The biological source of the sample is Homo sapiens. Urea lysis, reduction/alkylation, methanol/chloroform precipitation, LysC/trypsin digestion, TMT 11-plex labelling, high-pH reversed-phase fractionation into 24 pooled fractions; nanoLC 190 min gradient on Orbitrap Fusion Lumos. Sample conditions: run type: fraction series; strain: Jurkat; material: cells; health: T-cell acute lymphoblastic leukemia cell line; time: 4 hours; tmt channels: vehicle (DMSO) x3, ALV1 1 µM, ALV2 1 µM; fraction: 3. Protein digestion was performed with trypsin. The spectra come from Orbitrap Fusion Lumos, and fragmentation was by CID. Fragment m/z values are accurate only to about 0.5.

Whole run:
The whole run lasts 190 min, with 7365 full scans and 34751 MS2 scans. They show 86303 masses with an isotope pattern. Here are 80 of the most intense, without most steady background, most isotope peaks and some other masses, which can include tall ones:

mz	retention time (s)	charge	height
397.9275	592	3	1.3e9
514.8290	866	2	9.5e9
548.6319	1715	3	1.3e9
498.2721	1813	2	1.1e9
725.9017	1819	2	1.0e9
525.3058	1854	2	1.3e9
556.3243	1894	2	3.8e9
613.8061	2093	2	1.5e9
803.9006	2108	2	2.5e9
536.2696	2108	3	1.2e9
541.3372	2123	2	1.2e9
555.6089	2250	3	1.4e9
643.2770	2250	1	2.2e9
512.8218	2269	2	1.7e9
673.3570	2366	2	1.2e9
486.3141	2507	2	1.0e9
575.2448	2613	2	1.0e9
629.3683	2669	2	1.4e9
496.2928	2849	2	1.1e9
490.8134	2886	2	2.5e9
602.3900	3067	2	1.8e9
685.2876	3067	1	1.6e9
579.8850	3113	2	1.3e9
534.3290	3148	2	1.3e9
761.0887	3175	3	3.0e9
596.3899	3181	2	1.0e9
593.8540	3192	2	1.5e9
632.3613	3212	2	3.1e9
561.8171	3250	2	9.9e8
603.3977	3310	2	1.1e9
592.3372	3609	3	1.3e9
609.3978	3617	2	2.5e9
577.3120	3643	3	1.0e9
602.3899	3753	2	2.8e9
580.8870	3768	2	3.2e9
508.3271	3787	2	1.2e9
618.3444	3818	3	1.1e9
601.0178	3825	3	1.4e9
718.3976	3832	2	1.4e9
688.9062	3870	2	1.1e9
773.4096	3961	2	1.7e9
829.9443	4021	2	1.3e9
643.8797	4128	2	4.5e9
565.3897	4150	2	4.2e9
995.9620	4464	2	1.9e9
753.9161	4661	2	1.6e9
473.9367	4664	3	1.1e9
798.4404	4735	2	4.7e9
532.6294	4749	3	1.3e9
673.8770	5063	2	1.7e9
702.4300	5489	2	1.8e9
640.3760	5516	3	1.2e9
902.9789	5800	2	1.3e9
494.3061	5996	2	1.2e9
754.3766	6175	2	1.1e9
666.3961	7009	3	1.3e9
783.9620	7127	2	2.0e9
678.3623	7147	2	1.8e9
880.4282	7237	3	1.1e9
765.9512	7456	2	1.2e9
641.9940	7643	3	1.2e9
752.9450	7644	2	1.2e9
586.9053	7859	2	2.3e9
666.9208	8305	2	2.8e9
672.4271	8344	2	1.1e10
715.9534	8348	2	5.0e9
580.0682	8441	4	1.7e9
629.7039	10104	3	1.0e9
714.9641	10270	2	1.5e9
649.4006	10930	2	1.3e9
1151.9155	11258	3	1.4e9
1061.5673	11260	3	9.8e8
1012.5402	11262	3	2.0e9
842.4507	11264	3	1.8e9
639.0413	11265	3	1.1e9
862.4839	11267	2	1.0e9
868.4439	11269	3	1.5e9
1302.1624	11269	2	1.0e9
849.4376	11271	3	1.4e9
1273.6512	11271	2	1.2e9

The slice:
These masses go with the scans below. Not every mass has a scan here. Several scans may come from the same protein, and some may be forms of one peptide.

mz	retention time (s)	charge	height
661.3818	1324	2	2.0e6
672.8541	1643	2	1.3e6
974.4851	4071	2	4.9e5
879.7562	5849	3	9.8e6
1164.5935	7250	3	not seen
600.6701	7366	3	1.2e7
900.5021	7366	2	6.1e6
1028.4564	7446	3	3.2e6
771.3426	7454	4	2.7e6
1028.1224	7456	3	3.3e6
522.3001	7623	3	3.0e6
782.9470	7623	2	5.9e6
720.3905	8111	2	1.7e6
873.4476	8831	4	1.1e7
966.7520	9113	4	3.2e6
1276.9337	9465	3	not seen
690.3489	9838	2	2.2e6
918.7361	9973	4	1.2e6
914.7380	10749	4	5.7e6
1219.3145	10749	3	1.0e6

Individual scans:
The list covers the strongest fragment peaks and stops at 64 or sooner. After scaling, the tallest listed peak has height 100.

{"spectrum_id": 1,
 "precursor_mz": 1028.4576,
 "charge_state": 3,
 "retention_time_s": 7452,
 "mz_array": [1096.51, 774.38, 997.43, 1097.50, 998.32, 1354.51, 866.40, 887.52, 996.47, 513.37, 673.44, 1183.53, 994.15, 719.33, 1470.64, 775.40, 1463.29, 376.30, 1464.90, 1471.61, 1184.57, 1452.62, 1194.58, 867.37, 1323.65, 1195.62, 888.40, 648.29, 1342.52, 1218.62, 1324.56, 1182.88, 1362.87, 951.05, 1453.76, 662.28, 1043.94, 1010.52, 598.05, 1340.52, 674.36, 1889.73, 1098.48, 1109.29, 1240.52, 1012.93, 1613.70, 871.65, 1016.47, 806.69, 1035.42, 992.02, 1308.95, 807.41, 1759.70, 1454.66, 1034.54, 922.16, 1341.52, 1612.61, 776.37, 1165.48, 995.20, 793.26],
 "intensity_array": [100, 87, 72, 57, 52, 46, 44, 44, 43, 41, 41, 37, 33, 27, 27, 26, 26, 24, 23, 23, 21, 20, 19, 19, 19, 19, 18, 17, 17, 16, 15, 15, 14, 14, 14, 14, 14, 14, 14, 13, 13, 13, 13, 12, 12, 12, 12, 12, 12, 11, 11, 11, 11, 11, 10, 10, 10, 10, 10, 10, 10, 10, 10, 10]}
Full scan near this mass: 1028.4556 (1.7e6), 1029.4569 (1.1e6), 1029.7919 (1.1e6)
Matches: {"(+229.16)-EC(+57.02)EAFMVSGTEC(+57.02)EEC(+57.02)FLTC(+57.02)HK(+229.16) selected as M+1": "secure, 99%"}
From: GEM-interacting protein (GMIP, Q9P107)
Peaks accounted for:
1096.51,b7
774.38,y4
997.43,b6
1097.50,b7 M+1
998.32,b6 M+1
1354.51,b20²⁺
866.40,b5
887.52,y5
513.37,y2
673.44,y3
1183.53,b8
994.15,y14²⁺
719.33,b4
1470.64,b11
775.40,y4 M+1
376.30,y1
1471.61,b11 M+1
1184.57,b8 M+1
1452.62,y9 or b11-H2O
1194.58,y7
867.37,b5 M+1
1323.65,y8
888.40,y5 M+1
648.29,b3
1324.56,y8 M+1
1182.88,y17²⁺
1362.87,y20²⁺
662.28,y8²⁺ or b10-H2O²⁺
1043.94,y15²⁺
598.05,y7²⁺
674.36,y3 M+1
1109.29,y16²⁺
1240.52,b9
871.65,y11²⁺ or b13-H2O²⁺
1759.70,b13
1034.54,y6
922.16,y12²⁺
1612.61,y10 or b12-H2O
1165.48,b8-H2O

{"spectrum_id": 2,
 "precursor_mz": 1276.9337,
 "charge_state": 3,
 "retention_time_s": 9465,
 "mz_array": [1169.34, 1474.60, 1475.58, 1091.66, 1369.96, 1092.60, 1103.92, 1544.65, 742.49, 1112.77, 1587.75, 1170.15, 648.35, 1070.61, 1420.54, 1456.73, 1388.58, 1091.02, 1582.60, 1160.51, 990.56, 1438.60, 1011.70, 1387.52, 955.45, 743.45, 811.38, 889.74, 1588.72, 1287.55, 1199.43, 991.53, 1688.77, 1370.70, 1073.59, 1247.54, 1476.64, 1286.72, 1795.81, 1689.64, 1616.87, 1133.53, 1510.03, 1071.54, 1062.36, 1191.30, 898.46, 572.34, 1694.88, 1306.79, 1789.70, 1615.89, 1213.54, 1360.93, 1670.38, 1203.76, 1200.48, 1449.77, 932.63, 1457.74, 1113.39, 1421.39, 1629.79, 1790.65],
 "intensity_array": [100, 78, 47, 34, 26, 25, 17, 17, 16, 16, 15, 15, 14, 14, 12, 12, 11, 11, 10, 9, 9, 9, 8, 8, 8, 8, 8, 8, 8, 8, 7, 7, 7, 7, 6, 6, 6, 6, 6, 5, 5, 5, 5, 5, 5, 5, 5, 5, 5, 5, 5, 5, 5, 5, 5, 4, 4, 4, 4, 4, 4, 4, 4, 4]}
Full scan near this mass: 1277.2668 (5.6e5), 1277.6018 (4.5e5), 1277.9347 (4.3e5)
Matches: {"(+229.16)-NEVGIFTTPNFDETSSATTISTSEDGSYGTDVTR": "secure, 99%"}
From: Inactive histone-lysine N-methyltransferase 2E (KMT2E, Q8IZD2)
Peaks accounted for:
1169.34,b20-H2O²⁺
1474.60,y14
1475.58,y14 M+1
1091.66,b8
1369.96,y26²⁺
1092.60,b8 M+1
1544.65,y29²⁺
742.49,b5
1112.77,b19-H2O²⁺
1587.75,y15
648.35,y6
1070.61,y10
1420.54,y27²⁺
1456.73,y14-H2O
990.56,b7
1011.70,b17-H2O²⁺
1387.52,y13
955.45,y9
743.45,b5 M+1
811.38,y7
1588.72,y15 M+1
1199.43,y11
991.53,b7 M+1
1688.77,y16
1073.59,b8-H2O
1689.64,y16 M+1
1071.54,y10 M+1
898.46,y8
572.34,b3
1306.79,b23-H2O²⁺
1789.70,y17
1200.48,y11 M+1
1449.77,b11
1457.74,y14-H2O M+1
1790.65,y17 M+1

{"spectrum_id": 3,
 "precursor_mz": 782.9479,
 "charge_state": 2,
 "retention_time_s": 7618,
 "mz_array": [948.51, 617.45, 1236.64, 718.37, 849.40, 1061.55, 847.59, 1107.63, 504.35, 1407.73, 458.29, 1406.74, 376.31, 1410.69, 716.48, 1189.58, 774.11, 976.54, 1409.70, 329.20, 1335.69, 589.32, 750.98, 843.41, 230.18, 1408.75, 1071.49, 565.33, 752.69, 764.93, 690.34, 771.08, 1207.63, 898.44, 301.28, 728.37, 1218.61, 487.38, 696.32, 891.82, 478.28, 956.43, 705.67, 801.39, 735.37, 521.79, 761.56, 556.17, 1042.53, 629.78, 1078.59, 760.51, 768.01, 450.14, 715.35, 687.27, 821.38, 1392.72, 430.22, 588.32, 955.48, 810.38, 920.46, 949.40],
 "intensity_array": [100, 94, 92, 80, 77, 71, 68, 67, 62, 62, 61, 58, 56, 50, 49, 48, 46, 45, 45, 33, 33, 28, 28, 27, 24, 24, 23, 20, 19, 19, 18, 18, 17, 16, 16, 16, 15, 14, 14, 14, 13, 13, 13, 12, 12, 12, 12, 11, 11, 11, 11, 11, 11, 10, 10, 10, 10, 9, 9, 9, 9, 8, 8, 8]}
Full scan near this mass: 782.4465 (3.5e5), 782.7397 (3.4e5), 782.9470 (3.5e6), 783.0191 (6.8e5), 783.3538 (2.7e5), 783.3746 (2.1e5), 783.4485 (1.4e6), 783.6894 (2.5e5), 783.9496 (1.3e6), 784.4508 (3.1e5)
Matches: {"(+229.16)-VEMEMVLQK(+229.16)": "secure, 99%"}
From: Caspase-10 (CASP10, Q92851)
Peaks accounted for:
948.51,b6
617.45,y3
1236.64,y8
718.37,b4
849.40,b5
1061.55,b7
847.59,y5
1107.63,y7
504.35,y2
458.29,b2
376.31,y1
716.48,y4
1189.58,b8
774.11,precursor-H2O²⁺
976.54,y6
329.20,b1
589.32,b3
690.34,a4
301.28,a1
1218.61,y8-H2O
487.38,y2-NH3
821.38,a5
430.22,a2
920.46,a6
949.40,b6 M+1

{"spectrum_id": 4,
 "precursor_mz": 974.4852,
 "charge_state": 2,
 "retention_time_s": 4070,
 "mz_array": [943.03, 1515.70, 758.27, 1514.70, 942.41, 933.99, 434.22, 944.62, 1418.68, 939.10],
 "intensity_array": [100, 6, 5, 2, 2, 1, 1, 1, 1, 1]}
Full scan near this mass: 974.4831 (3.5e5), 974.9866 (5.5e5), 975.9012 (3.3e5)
Matches: {"(+229.16)-GM(+15.99)PPGGGGEVVFSC(+57.02)PVR": "uncertain, 60%"}
From: RNA 3'-terminal phosphate cyclase-like protein (RCL1, Q9Y2P8), if the peptide is right
Peaks accounted for:
758.27,y15²⁺
1514.70,y15
434.22,b2

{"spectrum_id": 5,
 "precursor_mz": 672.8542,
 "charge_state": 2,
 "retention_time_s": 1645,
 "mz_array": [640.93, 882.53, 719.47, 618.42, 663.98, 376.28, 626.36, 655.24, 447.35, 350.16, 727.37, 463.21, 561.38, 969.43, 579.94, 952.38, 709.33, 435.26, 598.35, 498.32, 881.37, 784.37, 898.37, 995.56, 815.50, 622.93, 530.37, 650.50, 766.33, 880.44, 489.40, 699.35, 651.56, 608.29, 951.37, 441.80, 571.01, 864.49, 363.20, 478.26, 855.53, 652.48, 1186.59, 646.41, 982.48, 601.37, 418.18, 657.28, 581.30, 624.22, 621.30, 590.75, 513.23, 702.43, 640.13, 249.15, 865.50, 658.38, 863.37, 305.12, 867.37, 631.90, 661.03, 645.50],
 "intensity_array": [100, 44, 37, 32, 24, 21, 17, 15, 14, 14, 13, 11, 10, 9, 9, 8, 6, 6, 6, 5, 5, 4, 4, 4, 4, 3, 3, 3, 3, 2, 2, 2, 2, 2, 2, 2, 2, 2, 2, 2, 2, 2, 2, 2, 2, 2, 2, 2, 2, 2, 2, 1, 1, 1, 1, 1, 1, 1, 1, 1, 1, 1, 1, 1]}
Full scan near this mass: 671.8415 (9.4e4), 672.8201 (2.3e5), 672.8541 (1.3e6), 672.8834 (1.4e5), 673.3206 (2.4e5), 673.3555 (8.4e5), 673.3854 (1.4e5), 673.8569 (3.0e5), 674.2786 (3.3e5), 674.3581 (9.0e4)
Matches: {"GEYIYTGNAK(+229.16)": "secure, 99%"}
From: Retinoblastoma-binding protein 5 (RBBP5, Q15291)
Peaks accounted for:
882.53,y6
719.47,y5
618.42,y4
663.98,precursor-H2O²⁺
376.28,y1
626.36,b5
447.35,y2
350.16,b3
727.37,b6
463.21,b4
561.38,y3
969.43,b9
579.94,y8²⁺
952.38,b9-NH3
709.33,b6-H2O
435.26,a4
598.35,a5
498.32,y7²⁺
881.37,b8-NH3
784.37,b7
898.37,b8
995.56,y7
766.33,b7-H2O
880.44,b8-H2O
489.40,y7-H2O²⁺
699.35,a6
608.29,b5-H2O
951.37,b9-H2O
441.80,y6²⁺
571.01,y8-H2O²⁺

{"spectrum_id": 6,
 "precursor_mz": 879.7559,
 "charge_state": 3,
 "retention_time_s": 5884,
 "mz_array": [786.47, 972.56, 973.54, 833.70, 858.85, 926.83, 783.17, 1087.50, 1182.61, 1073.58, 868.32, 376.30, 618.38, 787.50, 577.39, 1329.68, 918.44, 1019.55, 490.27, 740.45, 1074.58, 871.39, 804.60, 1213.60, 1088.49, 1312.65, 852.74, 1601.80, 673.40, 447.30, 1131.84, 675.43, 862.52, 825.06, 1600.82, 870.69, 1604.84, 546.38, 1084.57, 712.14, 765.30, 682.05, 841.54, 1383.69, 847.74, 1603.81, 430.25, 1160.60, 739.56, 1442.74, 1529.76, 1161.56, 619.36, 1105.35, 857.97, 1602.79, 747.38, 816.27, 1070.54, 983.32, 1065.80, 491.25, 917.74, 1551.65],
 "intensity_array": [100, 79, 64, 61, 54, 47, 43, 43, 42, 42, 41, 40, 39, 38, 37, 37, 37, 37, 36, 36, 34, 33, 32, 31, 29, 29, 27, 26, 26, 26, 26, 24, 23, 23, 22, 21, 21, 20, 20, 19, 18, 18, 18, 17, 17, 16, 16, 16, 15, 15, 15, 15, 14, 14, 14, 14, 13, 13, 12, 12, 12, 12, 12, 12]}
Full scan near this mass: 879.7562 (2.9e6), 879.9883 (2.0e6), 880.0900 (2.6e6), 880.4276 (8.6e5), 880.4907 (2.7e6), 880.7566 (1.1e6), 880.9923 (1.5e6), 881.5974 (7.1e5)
Matches: {"(+229.16)-DNLTLWTSDM(+15.99)QGD(-18.01)GEEQNK(+229.16)": "favoured, 75%", "(+229.16)-DNLTLWTSDM(+15.99)QGDGE(-18.01)EQNK(+229.16)": "outside chance, 10%"}
From: 14-3-3 protein epsilon (YWHAE, P62258)
Peaks accounted for (top candidate):
786.47,b5
972.56,b6
833.70,y13²⁺
926.83,y14²⁺
783.17,y12²⁺
1087.50,y8
1073.58,b7
376.30,y1
618.38,y3
787.50,b5 M+1
490.27,y2
804.60,b12²⁺
1088.49,y8 M+1
673.40,b4
1131.84,b18²⁺
712.14,b10²⁺
682.05,y10²⁺
1160.60,b8
739.56,y11²⁺
1161.56,b8 M+1
619.36,y3 M+1
747.38,y4
1070.54,y8-NH3
983.32,y15²⁺
491.25,y2 M+1

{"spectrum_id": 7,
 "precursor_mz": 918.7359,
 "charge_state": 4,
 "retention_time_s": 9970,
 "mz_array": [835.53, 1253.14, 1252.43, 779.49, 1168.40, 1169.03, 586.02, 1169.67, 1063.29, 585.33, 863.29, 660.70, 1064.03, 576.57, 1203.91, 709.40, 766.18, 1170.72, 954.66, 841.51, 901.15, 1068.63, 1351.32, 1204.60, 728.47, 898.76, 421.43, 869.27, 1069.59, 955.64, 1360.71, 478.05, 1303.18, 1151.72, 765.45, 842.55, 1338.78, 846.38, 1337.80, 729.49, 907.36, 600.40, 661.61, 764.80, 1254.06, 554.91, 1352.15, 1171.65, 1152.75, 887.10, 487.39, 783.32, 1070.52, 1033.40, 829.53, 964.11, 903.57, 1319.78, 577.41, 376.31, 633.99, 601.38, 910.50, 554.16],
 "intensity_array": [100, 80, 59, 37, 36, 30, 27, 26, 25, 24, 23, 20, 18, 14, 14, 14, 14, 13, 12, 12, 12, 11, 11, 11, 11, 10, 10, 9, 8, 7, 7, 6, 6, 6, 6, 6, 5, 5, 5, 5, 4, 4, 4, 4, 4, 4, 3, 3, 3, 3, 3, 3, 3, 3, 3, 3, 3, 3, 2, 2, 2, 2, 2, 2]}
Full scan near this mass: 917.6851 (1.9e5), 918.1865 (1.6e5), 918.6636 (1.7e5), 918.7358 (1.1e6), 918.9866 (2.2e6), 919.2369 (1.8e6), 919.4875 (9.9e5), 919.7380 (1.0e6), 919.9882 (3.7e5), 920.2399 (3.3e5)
Matches: {"(+229.16)-VTGIQLLNTPAPLPTSC(+57.02)NPSDM(+15.99)SHGYVTVK(+229.16)": "secure, 99%"}
From: Bifunctional epoxide hydrolase 2 (EPHX2, P34913)
Peaks accounted for:
835.53,y21³⁺
1252.43,y21²⁺
779.49,y19³⁺
1168.40,y19²⁺
1169.67,b9
1063.29,y17²⁺
585.33,b9²⁺
576.57,y3 or b9-H2O²⁺
1203.91,b21²⁺ or y20²⁺
1170.72,b9 M+1
954.66,b7
841.51,b6
1068.63,b8
728.47,b5
421.43,b6²⁺
1069.59,b8 M+1
955.64,b7 M+1
1151.72,b9-H2O
842.55,b6 M+1
1338.78,b11 M+1
1337.80,b11
729.49,b5 M+1
600.40,b4
487.39,b3
964.11,y15²⁺
1319.78,b11-H2O
376.31,y1
601.38,b4 M+1

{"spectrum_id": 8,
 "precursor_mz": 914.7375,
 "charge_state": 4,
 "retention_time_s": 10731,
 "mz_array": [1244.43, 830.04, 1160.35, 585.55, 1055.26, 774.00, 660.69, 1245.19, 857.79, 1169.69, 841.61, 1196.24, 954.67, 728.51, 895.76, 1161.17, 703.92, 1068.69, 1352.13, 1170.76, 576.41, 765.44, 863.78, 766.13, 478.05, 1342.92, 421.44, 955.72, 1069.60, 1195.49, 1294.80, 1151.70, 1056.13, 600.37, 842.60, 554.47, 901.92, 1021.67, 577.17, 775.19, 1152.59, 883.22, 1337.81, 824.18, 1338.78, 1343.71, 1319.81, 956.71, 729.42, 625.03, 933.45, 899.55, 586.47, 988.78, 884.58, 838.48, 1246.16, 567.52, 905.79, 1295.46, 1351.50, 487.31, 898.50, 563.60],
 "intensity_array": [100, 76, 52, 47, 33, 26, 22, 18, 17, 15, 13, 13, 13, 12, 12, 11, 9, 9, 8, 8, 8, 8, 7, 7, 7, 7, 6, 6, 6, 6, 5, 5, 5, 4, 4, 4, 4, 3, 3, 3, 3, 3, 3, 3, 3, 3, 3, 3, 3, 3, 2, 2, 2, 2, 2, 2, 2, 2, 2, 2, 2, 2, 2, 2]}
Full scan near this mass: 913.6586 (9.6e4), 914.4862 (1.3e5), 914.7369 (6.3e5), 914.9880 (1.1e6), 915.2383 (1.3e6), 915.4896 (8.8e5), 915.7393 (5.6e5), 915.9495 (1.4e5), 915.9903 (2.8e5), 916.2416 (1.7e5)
Relative to scan 7, this peptide measures about 15.99 Da lighter. Recurring here: that scan's b4, b5, b6, b7, b8, b9, b9²⁺ and b11. Moved by the same mass, divided by the ion's charge: scan 7's y17²⁺ to 1055.26, y19²⁺ to 1160.35, y19³⁺ to 774.00, y21²⁺ to 1244.43, y21³⁺ to 830.04.
Matches: {"(+229.16)-VTGIQLLNTPAPLPTSC(+57.02)NPSDMSHGYVTVK(+229.16)": "secure, 99%"}
From: Bifunctional epoxide hydrolase 2 (EPHX2, P34913)
Peaks accounted for:
1244.43,y21²⁺
830.04,y21³⁺
1160.35,y19²⁺
585.55,b9²⁺
1055.26,y17²⁺
774.00,y19³⁺
857.79,y22-H2O³⁺ or y22-NH3³⁺
1169.69,b9
841.61,b6
954.67,b7
728.51,b5
895.76,y6 or y23-H2O³⁺
703.92,y17³⁺
1068.69,b8
1352.13,y23²⁺
1170.76,b9 M+1
576.41,y3
955.72,b7 M+1
1069.60,b8 M+1
1294.80,y22²⁺
600.37,b4
842.60,b6 M+1
1337.81,b11
1338.78,b11 M+1
1319.81,b11-H2O
729.42,b5 M+1
838.48,y5
487.31,b3

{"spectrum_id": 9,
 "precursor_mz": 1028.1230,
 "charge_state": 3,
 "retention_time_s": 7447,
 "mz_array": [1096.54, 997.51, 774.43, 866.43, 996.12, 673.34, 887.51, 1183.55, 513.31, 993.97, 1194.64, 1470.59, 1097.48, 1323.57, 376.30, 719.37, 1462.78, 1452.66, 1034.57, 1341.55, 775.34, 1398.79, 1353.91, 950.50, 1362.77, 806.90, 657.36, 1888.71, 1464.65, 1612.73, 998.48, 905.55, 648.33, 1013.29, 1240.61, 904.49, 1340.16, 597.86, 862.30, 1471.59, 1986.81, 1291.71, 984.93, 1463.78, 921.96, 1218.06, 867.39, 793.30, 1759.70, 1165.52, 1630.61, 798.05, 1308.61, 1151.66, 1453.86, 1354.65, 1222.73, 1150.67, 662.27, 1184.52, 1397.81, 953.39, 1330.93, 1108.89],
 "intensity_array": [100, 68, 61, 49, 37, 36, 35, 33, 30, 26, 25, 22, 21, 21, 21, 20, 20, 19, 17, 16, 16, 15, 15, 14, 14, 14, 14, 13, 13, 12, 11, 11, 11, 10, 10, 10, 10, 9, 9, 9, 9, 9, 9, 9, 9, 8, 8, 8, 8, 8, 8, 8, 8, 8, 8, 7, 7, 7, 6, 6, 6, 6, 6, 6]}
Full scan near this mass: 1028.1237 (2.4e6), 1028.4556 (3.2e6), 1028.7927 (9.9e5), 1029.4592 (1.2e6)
Matches: {"(+229.16)-EC(+57.02)EAFMVSGTEC(+57.02)EEC(+57.02)FLTC(+57.02)HK(+229.16)": "secure, 99%"}
From: GEM-interacting protein (GMIP, Q9P107)
Peaks accounted for:
1096.54,b7
997.51,b6
774.43,y4
866.43,b5
673.34,y3
887.51,y5
1183.55,b8
513.31,y2
993.97,y14²⁺
1194.64,y7
1470.59,b11
1097.48,b7 M+1
1323.57,y8 or b10-H2O
376.30,y1
719.37,b4
1452.66,y9
1034.57,y6
1341.55,b10
775.34,y4 M+1
950.50,y13²⁺
1362.77,y20²⁺
806.90,y10²⁺ or b12-H2O²⁺
1888.71,b14
1612.73,y10
998.48,b6 M+1
648.33,b3
1240.61,b9
597.86,y7²⁺
1471.59,b11 M+1
1986.81,y14
984.93,y14-H2O²⁺
921.96,y12²⁺
1218.06,y18²⁺
867.39,b5 M+1
1759.70,b13
1165.52,b8-H2O
1630.61,b12
798.05,y10-H2O²⁺
1453.86,y9 M+1
1184.52,b8 M+1
1108.89,y16²⁺

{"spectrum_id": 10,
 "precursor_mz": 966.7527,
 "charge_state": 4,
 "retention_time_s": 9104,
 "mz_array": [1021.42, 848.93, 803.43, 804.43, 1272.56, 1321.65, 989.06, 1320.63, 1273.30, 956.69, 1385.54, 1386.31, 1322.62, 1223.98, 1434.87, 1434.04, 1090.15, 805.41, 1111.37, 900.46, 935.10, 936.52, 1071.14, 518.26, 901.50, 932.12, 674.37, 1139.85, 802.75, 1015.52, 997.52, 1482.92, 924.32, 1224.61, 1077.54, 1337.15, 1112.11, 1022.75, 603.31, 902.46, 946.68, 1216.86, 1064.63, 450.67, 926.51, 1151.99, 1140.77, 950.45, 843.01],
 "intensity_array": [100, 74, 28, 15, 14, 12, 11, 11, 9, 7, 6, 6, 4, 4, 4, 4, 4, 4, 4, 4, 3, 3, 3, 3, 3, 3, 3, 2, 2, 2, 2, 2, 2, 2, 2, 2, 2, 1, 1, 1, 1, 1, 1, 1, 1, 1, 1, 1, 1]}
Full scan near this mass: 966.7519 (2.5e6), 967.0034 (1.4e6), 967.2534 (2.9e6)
Matches: {"(+229.16)-NQMAEPPPPEPPAGPSEVEQQLQAEAEHLRK(+229.16) selected as M+1": "probable, 85%"}
From: Golgin subfamily A member 2 (GOLGA2, Q08379)
Peaks accounted for:
848.93,y21³⁺
803.43,b5
804.43,b5 M+1
1272.56,y21²⁺
1320.63,b10
1385.54,y23²⁺
1223.98,y20²⁺
1434.04,y24²⁺
900.46,b6
674.37,b4
1139.85,y18²⁺

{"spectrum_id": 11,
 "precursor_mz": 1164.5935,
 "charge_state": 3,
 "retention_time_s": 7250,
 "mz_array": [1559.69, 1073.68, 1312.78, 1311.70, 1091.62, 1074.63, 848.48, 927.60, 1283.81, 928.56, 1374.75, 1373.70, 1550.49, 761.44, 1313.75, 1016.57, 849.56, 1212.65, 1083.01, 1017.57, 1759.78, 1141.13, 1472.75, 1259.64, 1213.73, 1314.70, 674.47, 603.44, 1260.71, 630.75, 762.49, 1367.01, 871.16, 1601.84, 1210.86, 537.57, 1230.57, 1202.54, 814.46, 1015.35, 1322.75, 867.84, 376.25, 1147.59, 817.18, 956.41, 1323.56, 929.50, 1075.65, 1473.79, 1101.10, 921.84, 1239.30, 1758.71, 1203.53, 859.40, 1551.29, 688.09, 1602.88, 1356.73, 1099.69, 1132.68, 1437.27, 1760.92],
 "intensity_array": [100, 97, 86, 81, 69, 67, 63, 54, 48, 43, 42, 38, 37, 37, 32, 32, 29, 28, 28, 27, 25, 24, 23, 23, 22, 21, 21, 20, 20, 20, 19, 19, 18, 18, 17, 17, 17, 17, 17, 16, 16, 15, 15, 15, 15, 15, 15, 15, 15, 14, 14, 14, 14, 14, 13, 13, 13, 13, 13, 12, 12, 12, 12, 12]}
Matches: {"(+229.16)-QLSQQLN(+0.98)GLVC(+57.02)ESATC(+57.02)VNGEGPASSANLK(+229.16)": "favoured, 75%", "(+229.16)-QLSQQLNGLVC(+57.02)ESATC(+57.02)VN(+0.98)GEGPASSANLK(+229.16)": "outside chance, 10%"}
From: Golgin subfamily A member 2 (GOLGA2, Q08379)
Peaks accounted for (top candidate):
1073.68,y9
1311.70,b10
1074.63,y9 M+1
848.48,y6
927.60,b6
1373.70,y12
761.44,y5
1016.57,y8
849.56,y6 M+1
1212.65,b9
1472.75,y13
1259.64,y11
1213.73,b9 M+1
674.47,y4
603.44,y3
1260.71,y11 M+1
762.49,y5 M+1
871.16,b14-H2O²⁺
537.57,y9²⁺
1202.54,y10
814.46,b5
1322.75,b23²⁺
867.84,y15²⁺
376.25,y1
817.18,y14²⁺
1473.79,y13 M+1
1203.53,y10 M+1
1099.69,b8

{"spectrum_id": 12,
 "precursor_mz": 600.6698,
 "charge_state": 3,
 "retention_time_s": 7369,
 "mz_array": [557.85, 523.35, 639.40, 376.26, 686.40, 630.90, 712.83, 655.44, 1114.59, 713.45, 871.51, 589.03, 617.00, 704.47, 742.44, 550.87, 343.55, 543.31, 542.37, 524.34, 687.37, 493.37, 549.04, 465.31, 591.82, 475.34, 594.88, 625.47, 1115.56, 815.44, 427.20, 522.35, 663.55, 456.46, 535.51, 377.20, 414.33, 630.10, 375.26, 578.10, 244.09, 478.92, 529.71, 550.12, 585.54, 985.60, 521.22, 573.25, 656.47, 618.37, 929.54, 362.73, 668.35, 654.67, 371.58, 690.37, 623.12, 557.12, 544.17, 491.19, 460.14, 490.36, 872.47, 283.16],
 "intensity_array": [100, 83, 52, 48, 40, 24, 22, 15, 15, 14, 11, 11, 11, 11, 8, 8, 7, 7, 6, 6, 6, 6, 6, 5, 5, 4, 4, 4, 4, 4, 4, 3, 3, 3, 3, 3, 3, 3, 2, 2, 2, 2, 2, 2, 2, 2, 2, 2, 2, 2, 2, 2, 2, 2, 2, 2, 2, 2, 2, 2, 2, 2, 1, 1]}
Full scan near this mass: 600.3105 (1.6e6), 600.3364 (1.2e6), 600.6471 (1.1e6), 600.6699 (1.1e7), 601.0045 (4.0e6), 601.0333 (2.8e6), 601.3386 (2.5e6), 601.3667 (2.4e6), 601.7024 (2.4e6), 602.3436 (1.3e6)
Matches: {"(+229.16)-LAQLSENEYFK(+229.16)": "secure, 99%"}
From: E3 ubiquitin-protein ligase CBL-B (CBLB, Q13191)
Peaks accounted for:
557.85,b8²⁺
523.35,y2
639.40,b9²⁺
376.26,y1
686.40,y3
712.83,b10²⁺
655.44,b4
1114.59,b8
871.51,b6
742.44,b5
542.37,b3
687.37,y3 M+1
493.37,b7²⁺
465.31,y5²⁺
1115.56,b8 M+1
815.44,y4
427.20,b6-H2O²⁺
377.20,y1 M+1
414.33,b2
529.71,y6²⁺
985.60,b7
573.25,y7²⁺
656.47,b4 M+1
929.54,y5
362.73,b5-H2O²⁺
872.47,b6 M+1

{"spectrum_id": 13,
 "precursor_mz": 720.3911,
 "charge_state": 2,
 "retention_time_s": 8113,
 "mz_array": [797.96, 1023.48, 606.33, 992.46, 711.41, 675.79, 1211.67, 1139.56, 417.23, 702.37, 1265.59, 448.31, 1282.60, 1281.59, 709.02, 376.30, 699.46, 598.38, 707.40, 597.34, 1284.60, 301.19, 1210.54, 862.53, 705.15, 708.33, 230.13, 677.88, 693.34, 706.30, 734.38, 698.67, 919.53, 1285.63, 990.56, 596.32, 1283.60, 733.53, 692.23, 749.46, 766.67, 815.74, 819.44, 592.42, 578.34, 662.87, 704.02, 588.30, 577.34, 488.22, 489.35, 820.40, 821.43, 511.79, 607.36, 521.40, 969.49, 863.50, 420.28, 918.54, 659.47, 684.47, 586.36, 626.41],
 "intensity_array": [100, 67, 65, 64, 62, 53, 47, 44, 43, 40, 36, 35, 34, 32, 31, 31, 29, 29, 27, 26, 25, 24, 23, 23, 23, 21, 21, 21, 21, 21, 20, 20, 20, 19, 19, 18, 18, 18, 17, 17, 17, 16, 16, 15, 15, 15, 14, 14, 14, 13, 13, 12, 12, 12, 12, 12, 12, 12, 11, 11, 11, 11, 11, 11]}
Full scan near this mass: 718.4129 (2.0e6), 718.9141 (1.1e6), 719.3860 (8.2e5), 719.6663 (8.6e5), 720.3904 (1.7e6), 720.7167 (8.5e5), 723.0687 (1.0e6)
Matches: {"(+229.16)-AFPYLSDLER": "secure, 98%"}
From: Zinc finger protein 524 (ZNF524, Q96C55)
Peaks accounted for:
1023.48,b7
992.46,y8
711.41,precursor-H2O²⁺
1139.56,y9
417.23,y3
1265.59,b9
448.31,b2 or y7²⁺
301.19,b1
708.33,b4
420.28,a2

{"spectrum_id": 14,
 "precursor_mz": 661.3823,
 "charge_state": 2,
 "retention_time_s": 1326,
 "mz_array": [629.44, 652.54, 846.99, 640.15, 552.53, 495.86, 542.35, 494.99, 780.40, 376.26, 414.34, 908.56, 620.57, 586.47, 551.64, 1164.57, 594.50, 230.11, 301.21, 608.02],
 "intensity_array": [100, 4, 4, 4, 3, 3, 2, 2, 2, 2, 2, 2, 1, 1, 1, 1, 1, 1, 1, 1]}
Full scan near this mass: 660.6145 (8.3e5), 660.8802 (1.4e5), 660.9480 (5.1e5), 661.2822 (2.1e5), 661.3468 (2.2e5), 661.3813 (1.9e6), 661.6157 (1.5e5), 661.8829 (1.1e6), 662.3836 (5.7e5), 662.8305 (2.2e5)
Matches: {"(+229.16)-ALQGAM(+15.99)EK(+229.16)": "probable, 90%"}
From: Golgin subfamily A member 2 (GOLGA2, Q08379)
Peaks accounted for:
542.35,b3
376.26,y1
414.34,b2
301.21,b1

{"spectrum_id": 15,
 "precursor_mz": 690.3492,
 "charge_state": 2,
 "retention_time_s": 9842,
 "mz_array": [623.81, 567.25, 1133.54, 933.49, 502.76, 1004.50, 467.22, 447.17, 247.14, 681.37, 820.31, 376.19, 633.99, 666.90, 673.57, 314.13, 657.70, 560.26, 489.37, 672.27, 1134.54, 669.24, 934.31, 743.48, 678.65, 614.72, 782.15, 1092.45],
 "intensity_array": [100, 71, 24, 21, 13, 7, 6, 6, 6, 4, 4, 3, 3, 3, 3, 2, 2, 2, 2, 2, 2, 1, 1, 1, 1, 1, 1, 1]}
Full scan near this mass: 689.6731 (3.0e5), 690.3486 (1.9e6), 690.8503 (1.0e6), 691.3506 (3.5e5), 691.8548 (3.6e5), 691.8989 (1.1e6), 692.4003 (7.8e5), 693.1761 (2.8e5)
Matches: {"(+229.16)-AAFDDAIAELD": "secure, 99%"}
From: 14-3-3 protein epsilon (YWHAE, P62258)
Peaks accounted for:
1133.54,b9
933.49,b7
1004.50,b8
447.17,y4
247.14,y2
681.37,precursor-H2O²⁺
820.31,b6
376.19,y3
560.26,y5
1134.54,b9 M+1
934.31,b7 M+1

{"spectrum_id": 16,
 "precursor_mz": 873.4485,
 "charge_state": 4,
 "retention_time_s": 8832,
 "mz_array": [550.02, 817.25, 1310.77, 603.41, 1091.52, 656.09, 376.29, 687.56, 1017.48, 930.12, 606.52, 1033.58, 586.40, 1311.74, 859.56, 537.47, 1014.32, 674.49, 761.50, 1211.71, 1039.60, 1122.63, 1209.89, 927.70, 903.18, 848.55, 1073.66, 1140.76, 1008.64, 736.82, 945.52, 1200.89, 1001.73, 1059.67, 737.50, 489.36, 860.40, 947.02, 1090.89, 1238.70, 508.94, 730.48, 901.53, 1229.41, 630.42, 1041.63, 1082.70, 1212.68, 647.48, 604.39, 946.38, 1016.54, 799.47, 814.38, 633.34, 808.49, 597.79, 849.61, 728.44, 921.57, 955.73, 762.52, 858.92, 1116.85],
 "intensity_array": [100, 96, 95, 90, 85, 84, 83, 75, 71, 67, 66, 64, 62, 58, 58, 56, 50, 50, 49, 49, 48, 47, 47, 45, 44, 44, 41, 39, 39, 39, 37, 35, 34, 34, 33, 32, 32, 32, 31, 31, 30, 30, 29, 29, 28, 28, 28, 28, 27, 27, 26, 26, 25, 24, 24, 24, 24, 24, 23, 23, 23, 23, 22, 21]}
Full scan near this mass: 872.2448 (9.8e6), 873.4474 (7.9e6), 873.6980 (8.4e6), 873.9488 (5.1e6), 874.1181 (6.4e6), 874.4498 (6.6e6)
Matches: {"(+229.16)-QLSQQLNGLVC(+57.02)ESATC(+57.02)VNGEGPASSANLK(+229.16)": "secure, 99%"}
From: Golgin subfamily A member 2 (GOLGA2, Q08379)
Peaks accounted for:
817.25,y14²⁺
1310.77,b10
603.41,y3
376.29,y1
687.56,y12²⁺
930.12,b15²⁺
1311.74,b10 M+1
537.47,y9²⁺
674.49,y4
761.50,y5
1211.71,b9
1209.89,b20²⁺
927.70,b6
903.18,y16²⁺
848.55,y6
1073.66,y9
1140.76,y20²⁺
1059.67,b17²⁺
489.36,y2
1090.89,y19²⁺
508.94,y8²⁺
901.53,y7-H2O
630.42,y11²⁺
1041.63,b7
1212.68,b9 M+1
604.39,y3 M+1
1016.54,y8
814.38,b5
849.61,y6 M+1
762.52,y5 M+1
858.92,y15-NH3²⁺ or y15-H2O²⁺
1116.85,b18²⁺

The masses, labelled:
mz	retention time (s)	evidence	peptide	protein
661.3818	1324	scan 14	(+229.16)-ALQGAM(+15.99)EK(+229.16)	GOLGA2
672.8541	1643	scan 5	GEYIYTGNAK(+229.16)	RBBP5
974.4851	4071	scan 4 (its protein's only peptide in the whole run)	(+229.16)-GM(+15.99)PPGGGGEVVFSC(+57.02)PVR (uncertain)	RCL1, if the peptide is right (rests on one peptide)
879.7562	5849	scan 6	(+229.16)-DNLTLWTSDM(+15.99)QGD(-18.01)GEEQNK(+229.16) (site uncertain)	YWHAE
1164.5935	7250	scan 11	(+229.16)-QLSQQLN(+0.98)GLVC(+57.02)ESATC(+57.02)VNGEGPASSANLK(+229.16) (site uncertain)	GOLGA2
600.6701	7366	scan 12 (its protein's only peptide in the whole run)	(+229.16)-LAQLSENEYFK(+229.16)	CBLB (rests on one peptide)
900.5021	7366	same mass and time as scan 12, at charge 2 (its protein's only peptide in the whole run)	(+229.16)-LAQLSENEYFK(+229.16)	CBLB (rests on one peptide)
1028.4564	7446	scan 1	(+229.16)-EC(+57.02)EAFMVSGTEC(+57.02)EEC(+57.02)FLTC(+57.02)HK(+229.16) selected as M+1	GMIP
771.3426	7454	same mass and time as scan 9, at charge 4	(+229.16)-EC(+57.02)EAFMVSGTEC(+57.02)EEC(+57.02)FLTC(+57.02)HK(+229.16)	GMIP
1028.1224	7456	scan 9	(+229.16)-EC(+57.02)EAFMVSGTEC(+57.02)EEC(+57.02)FLTC(+57.02)HK(+229.16)	GMIP
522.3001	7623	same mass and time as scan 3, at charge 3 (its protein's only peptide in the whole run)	(+229.16)-VEMEMVLQK(+229.16)	CASP10 (rests on one peptide)
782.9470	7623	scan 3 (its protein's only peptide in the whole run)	(+229.16)-VEMEMVLQK(+229.16)	CASP10 (rests on one peptide)
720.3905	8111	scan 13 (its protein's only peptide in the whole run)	(+229.16)-AFPYLSDLER	ZNF524 (rests on one peptide)
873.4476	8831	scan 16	(+229.16)-QLSQQLNGLVC(+57.02)ESATC(+57.02)VNGEGPASSANLK(+229.16)	GOLGA2
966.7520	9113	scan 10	(+229.16)-NQMAEPPPPEPPAGPSEVEQQLQAEAEHLRK(+229.16) selected as M+1	GOLGA2
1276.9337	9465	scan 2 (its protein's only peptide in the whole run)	(+229.16)-NEVGIFTTPNFDETSSATTISTSEDGSYGTDVTR	KMT2E (rests on one peptide)
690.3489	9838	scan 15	(+229.16)-AAFDDAIAELD	YWHAE
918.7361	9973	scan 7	(+229.16)-VTGIQLLNTPAPLPTSC(+57.02)NPSDM(+15.99)SHGYVTVK(+229.16)	EPHX2
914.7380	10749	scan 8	(+229.16)-VTGIQLLNTPAPLPTSC(+57.02)NPSDMSHGYVTVK(+229.16)	EPHX2
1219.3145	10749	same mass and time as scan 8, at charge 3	(+229.16)-VTGIQLLNTPAPLPTSC(+57.02)NPSDMSHGYVTVK(+229.16)	EPHX2

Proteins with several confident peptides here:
- Scans 6 and 15: 2 peptides of 14-3-3 protein epsilon (YWHAE, P62258). These scans cover residues 197-207 and 226-244 of its 255 residues.
- Scans 10, 11, 14 and 16: 3 peptides of Golgin subfamily A member 2 (GOLGA2, Q08379). These scans cover residues 129-157, 444-474 and 800-807 of its 1002 residues.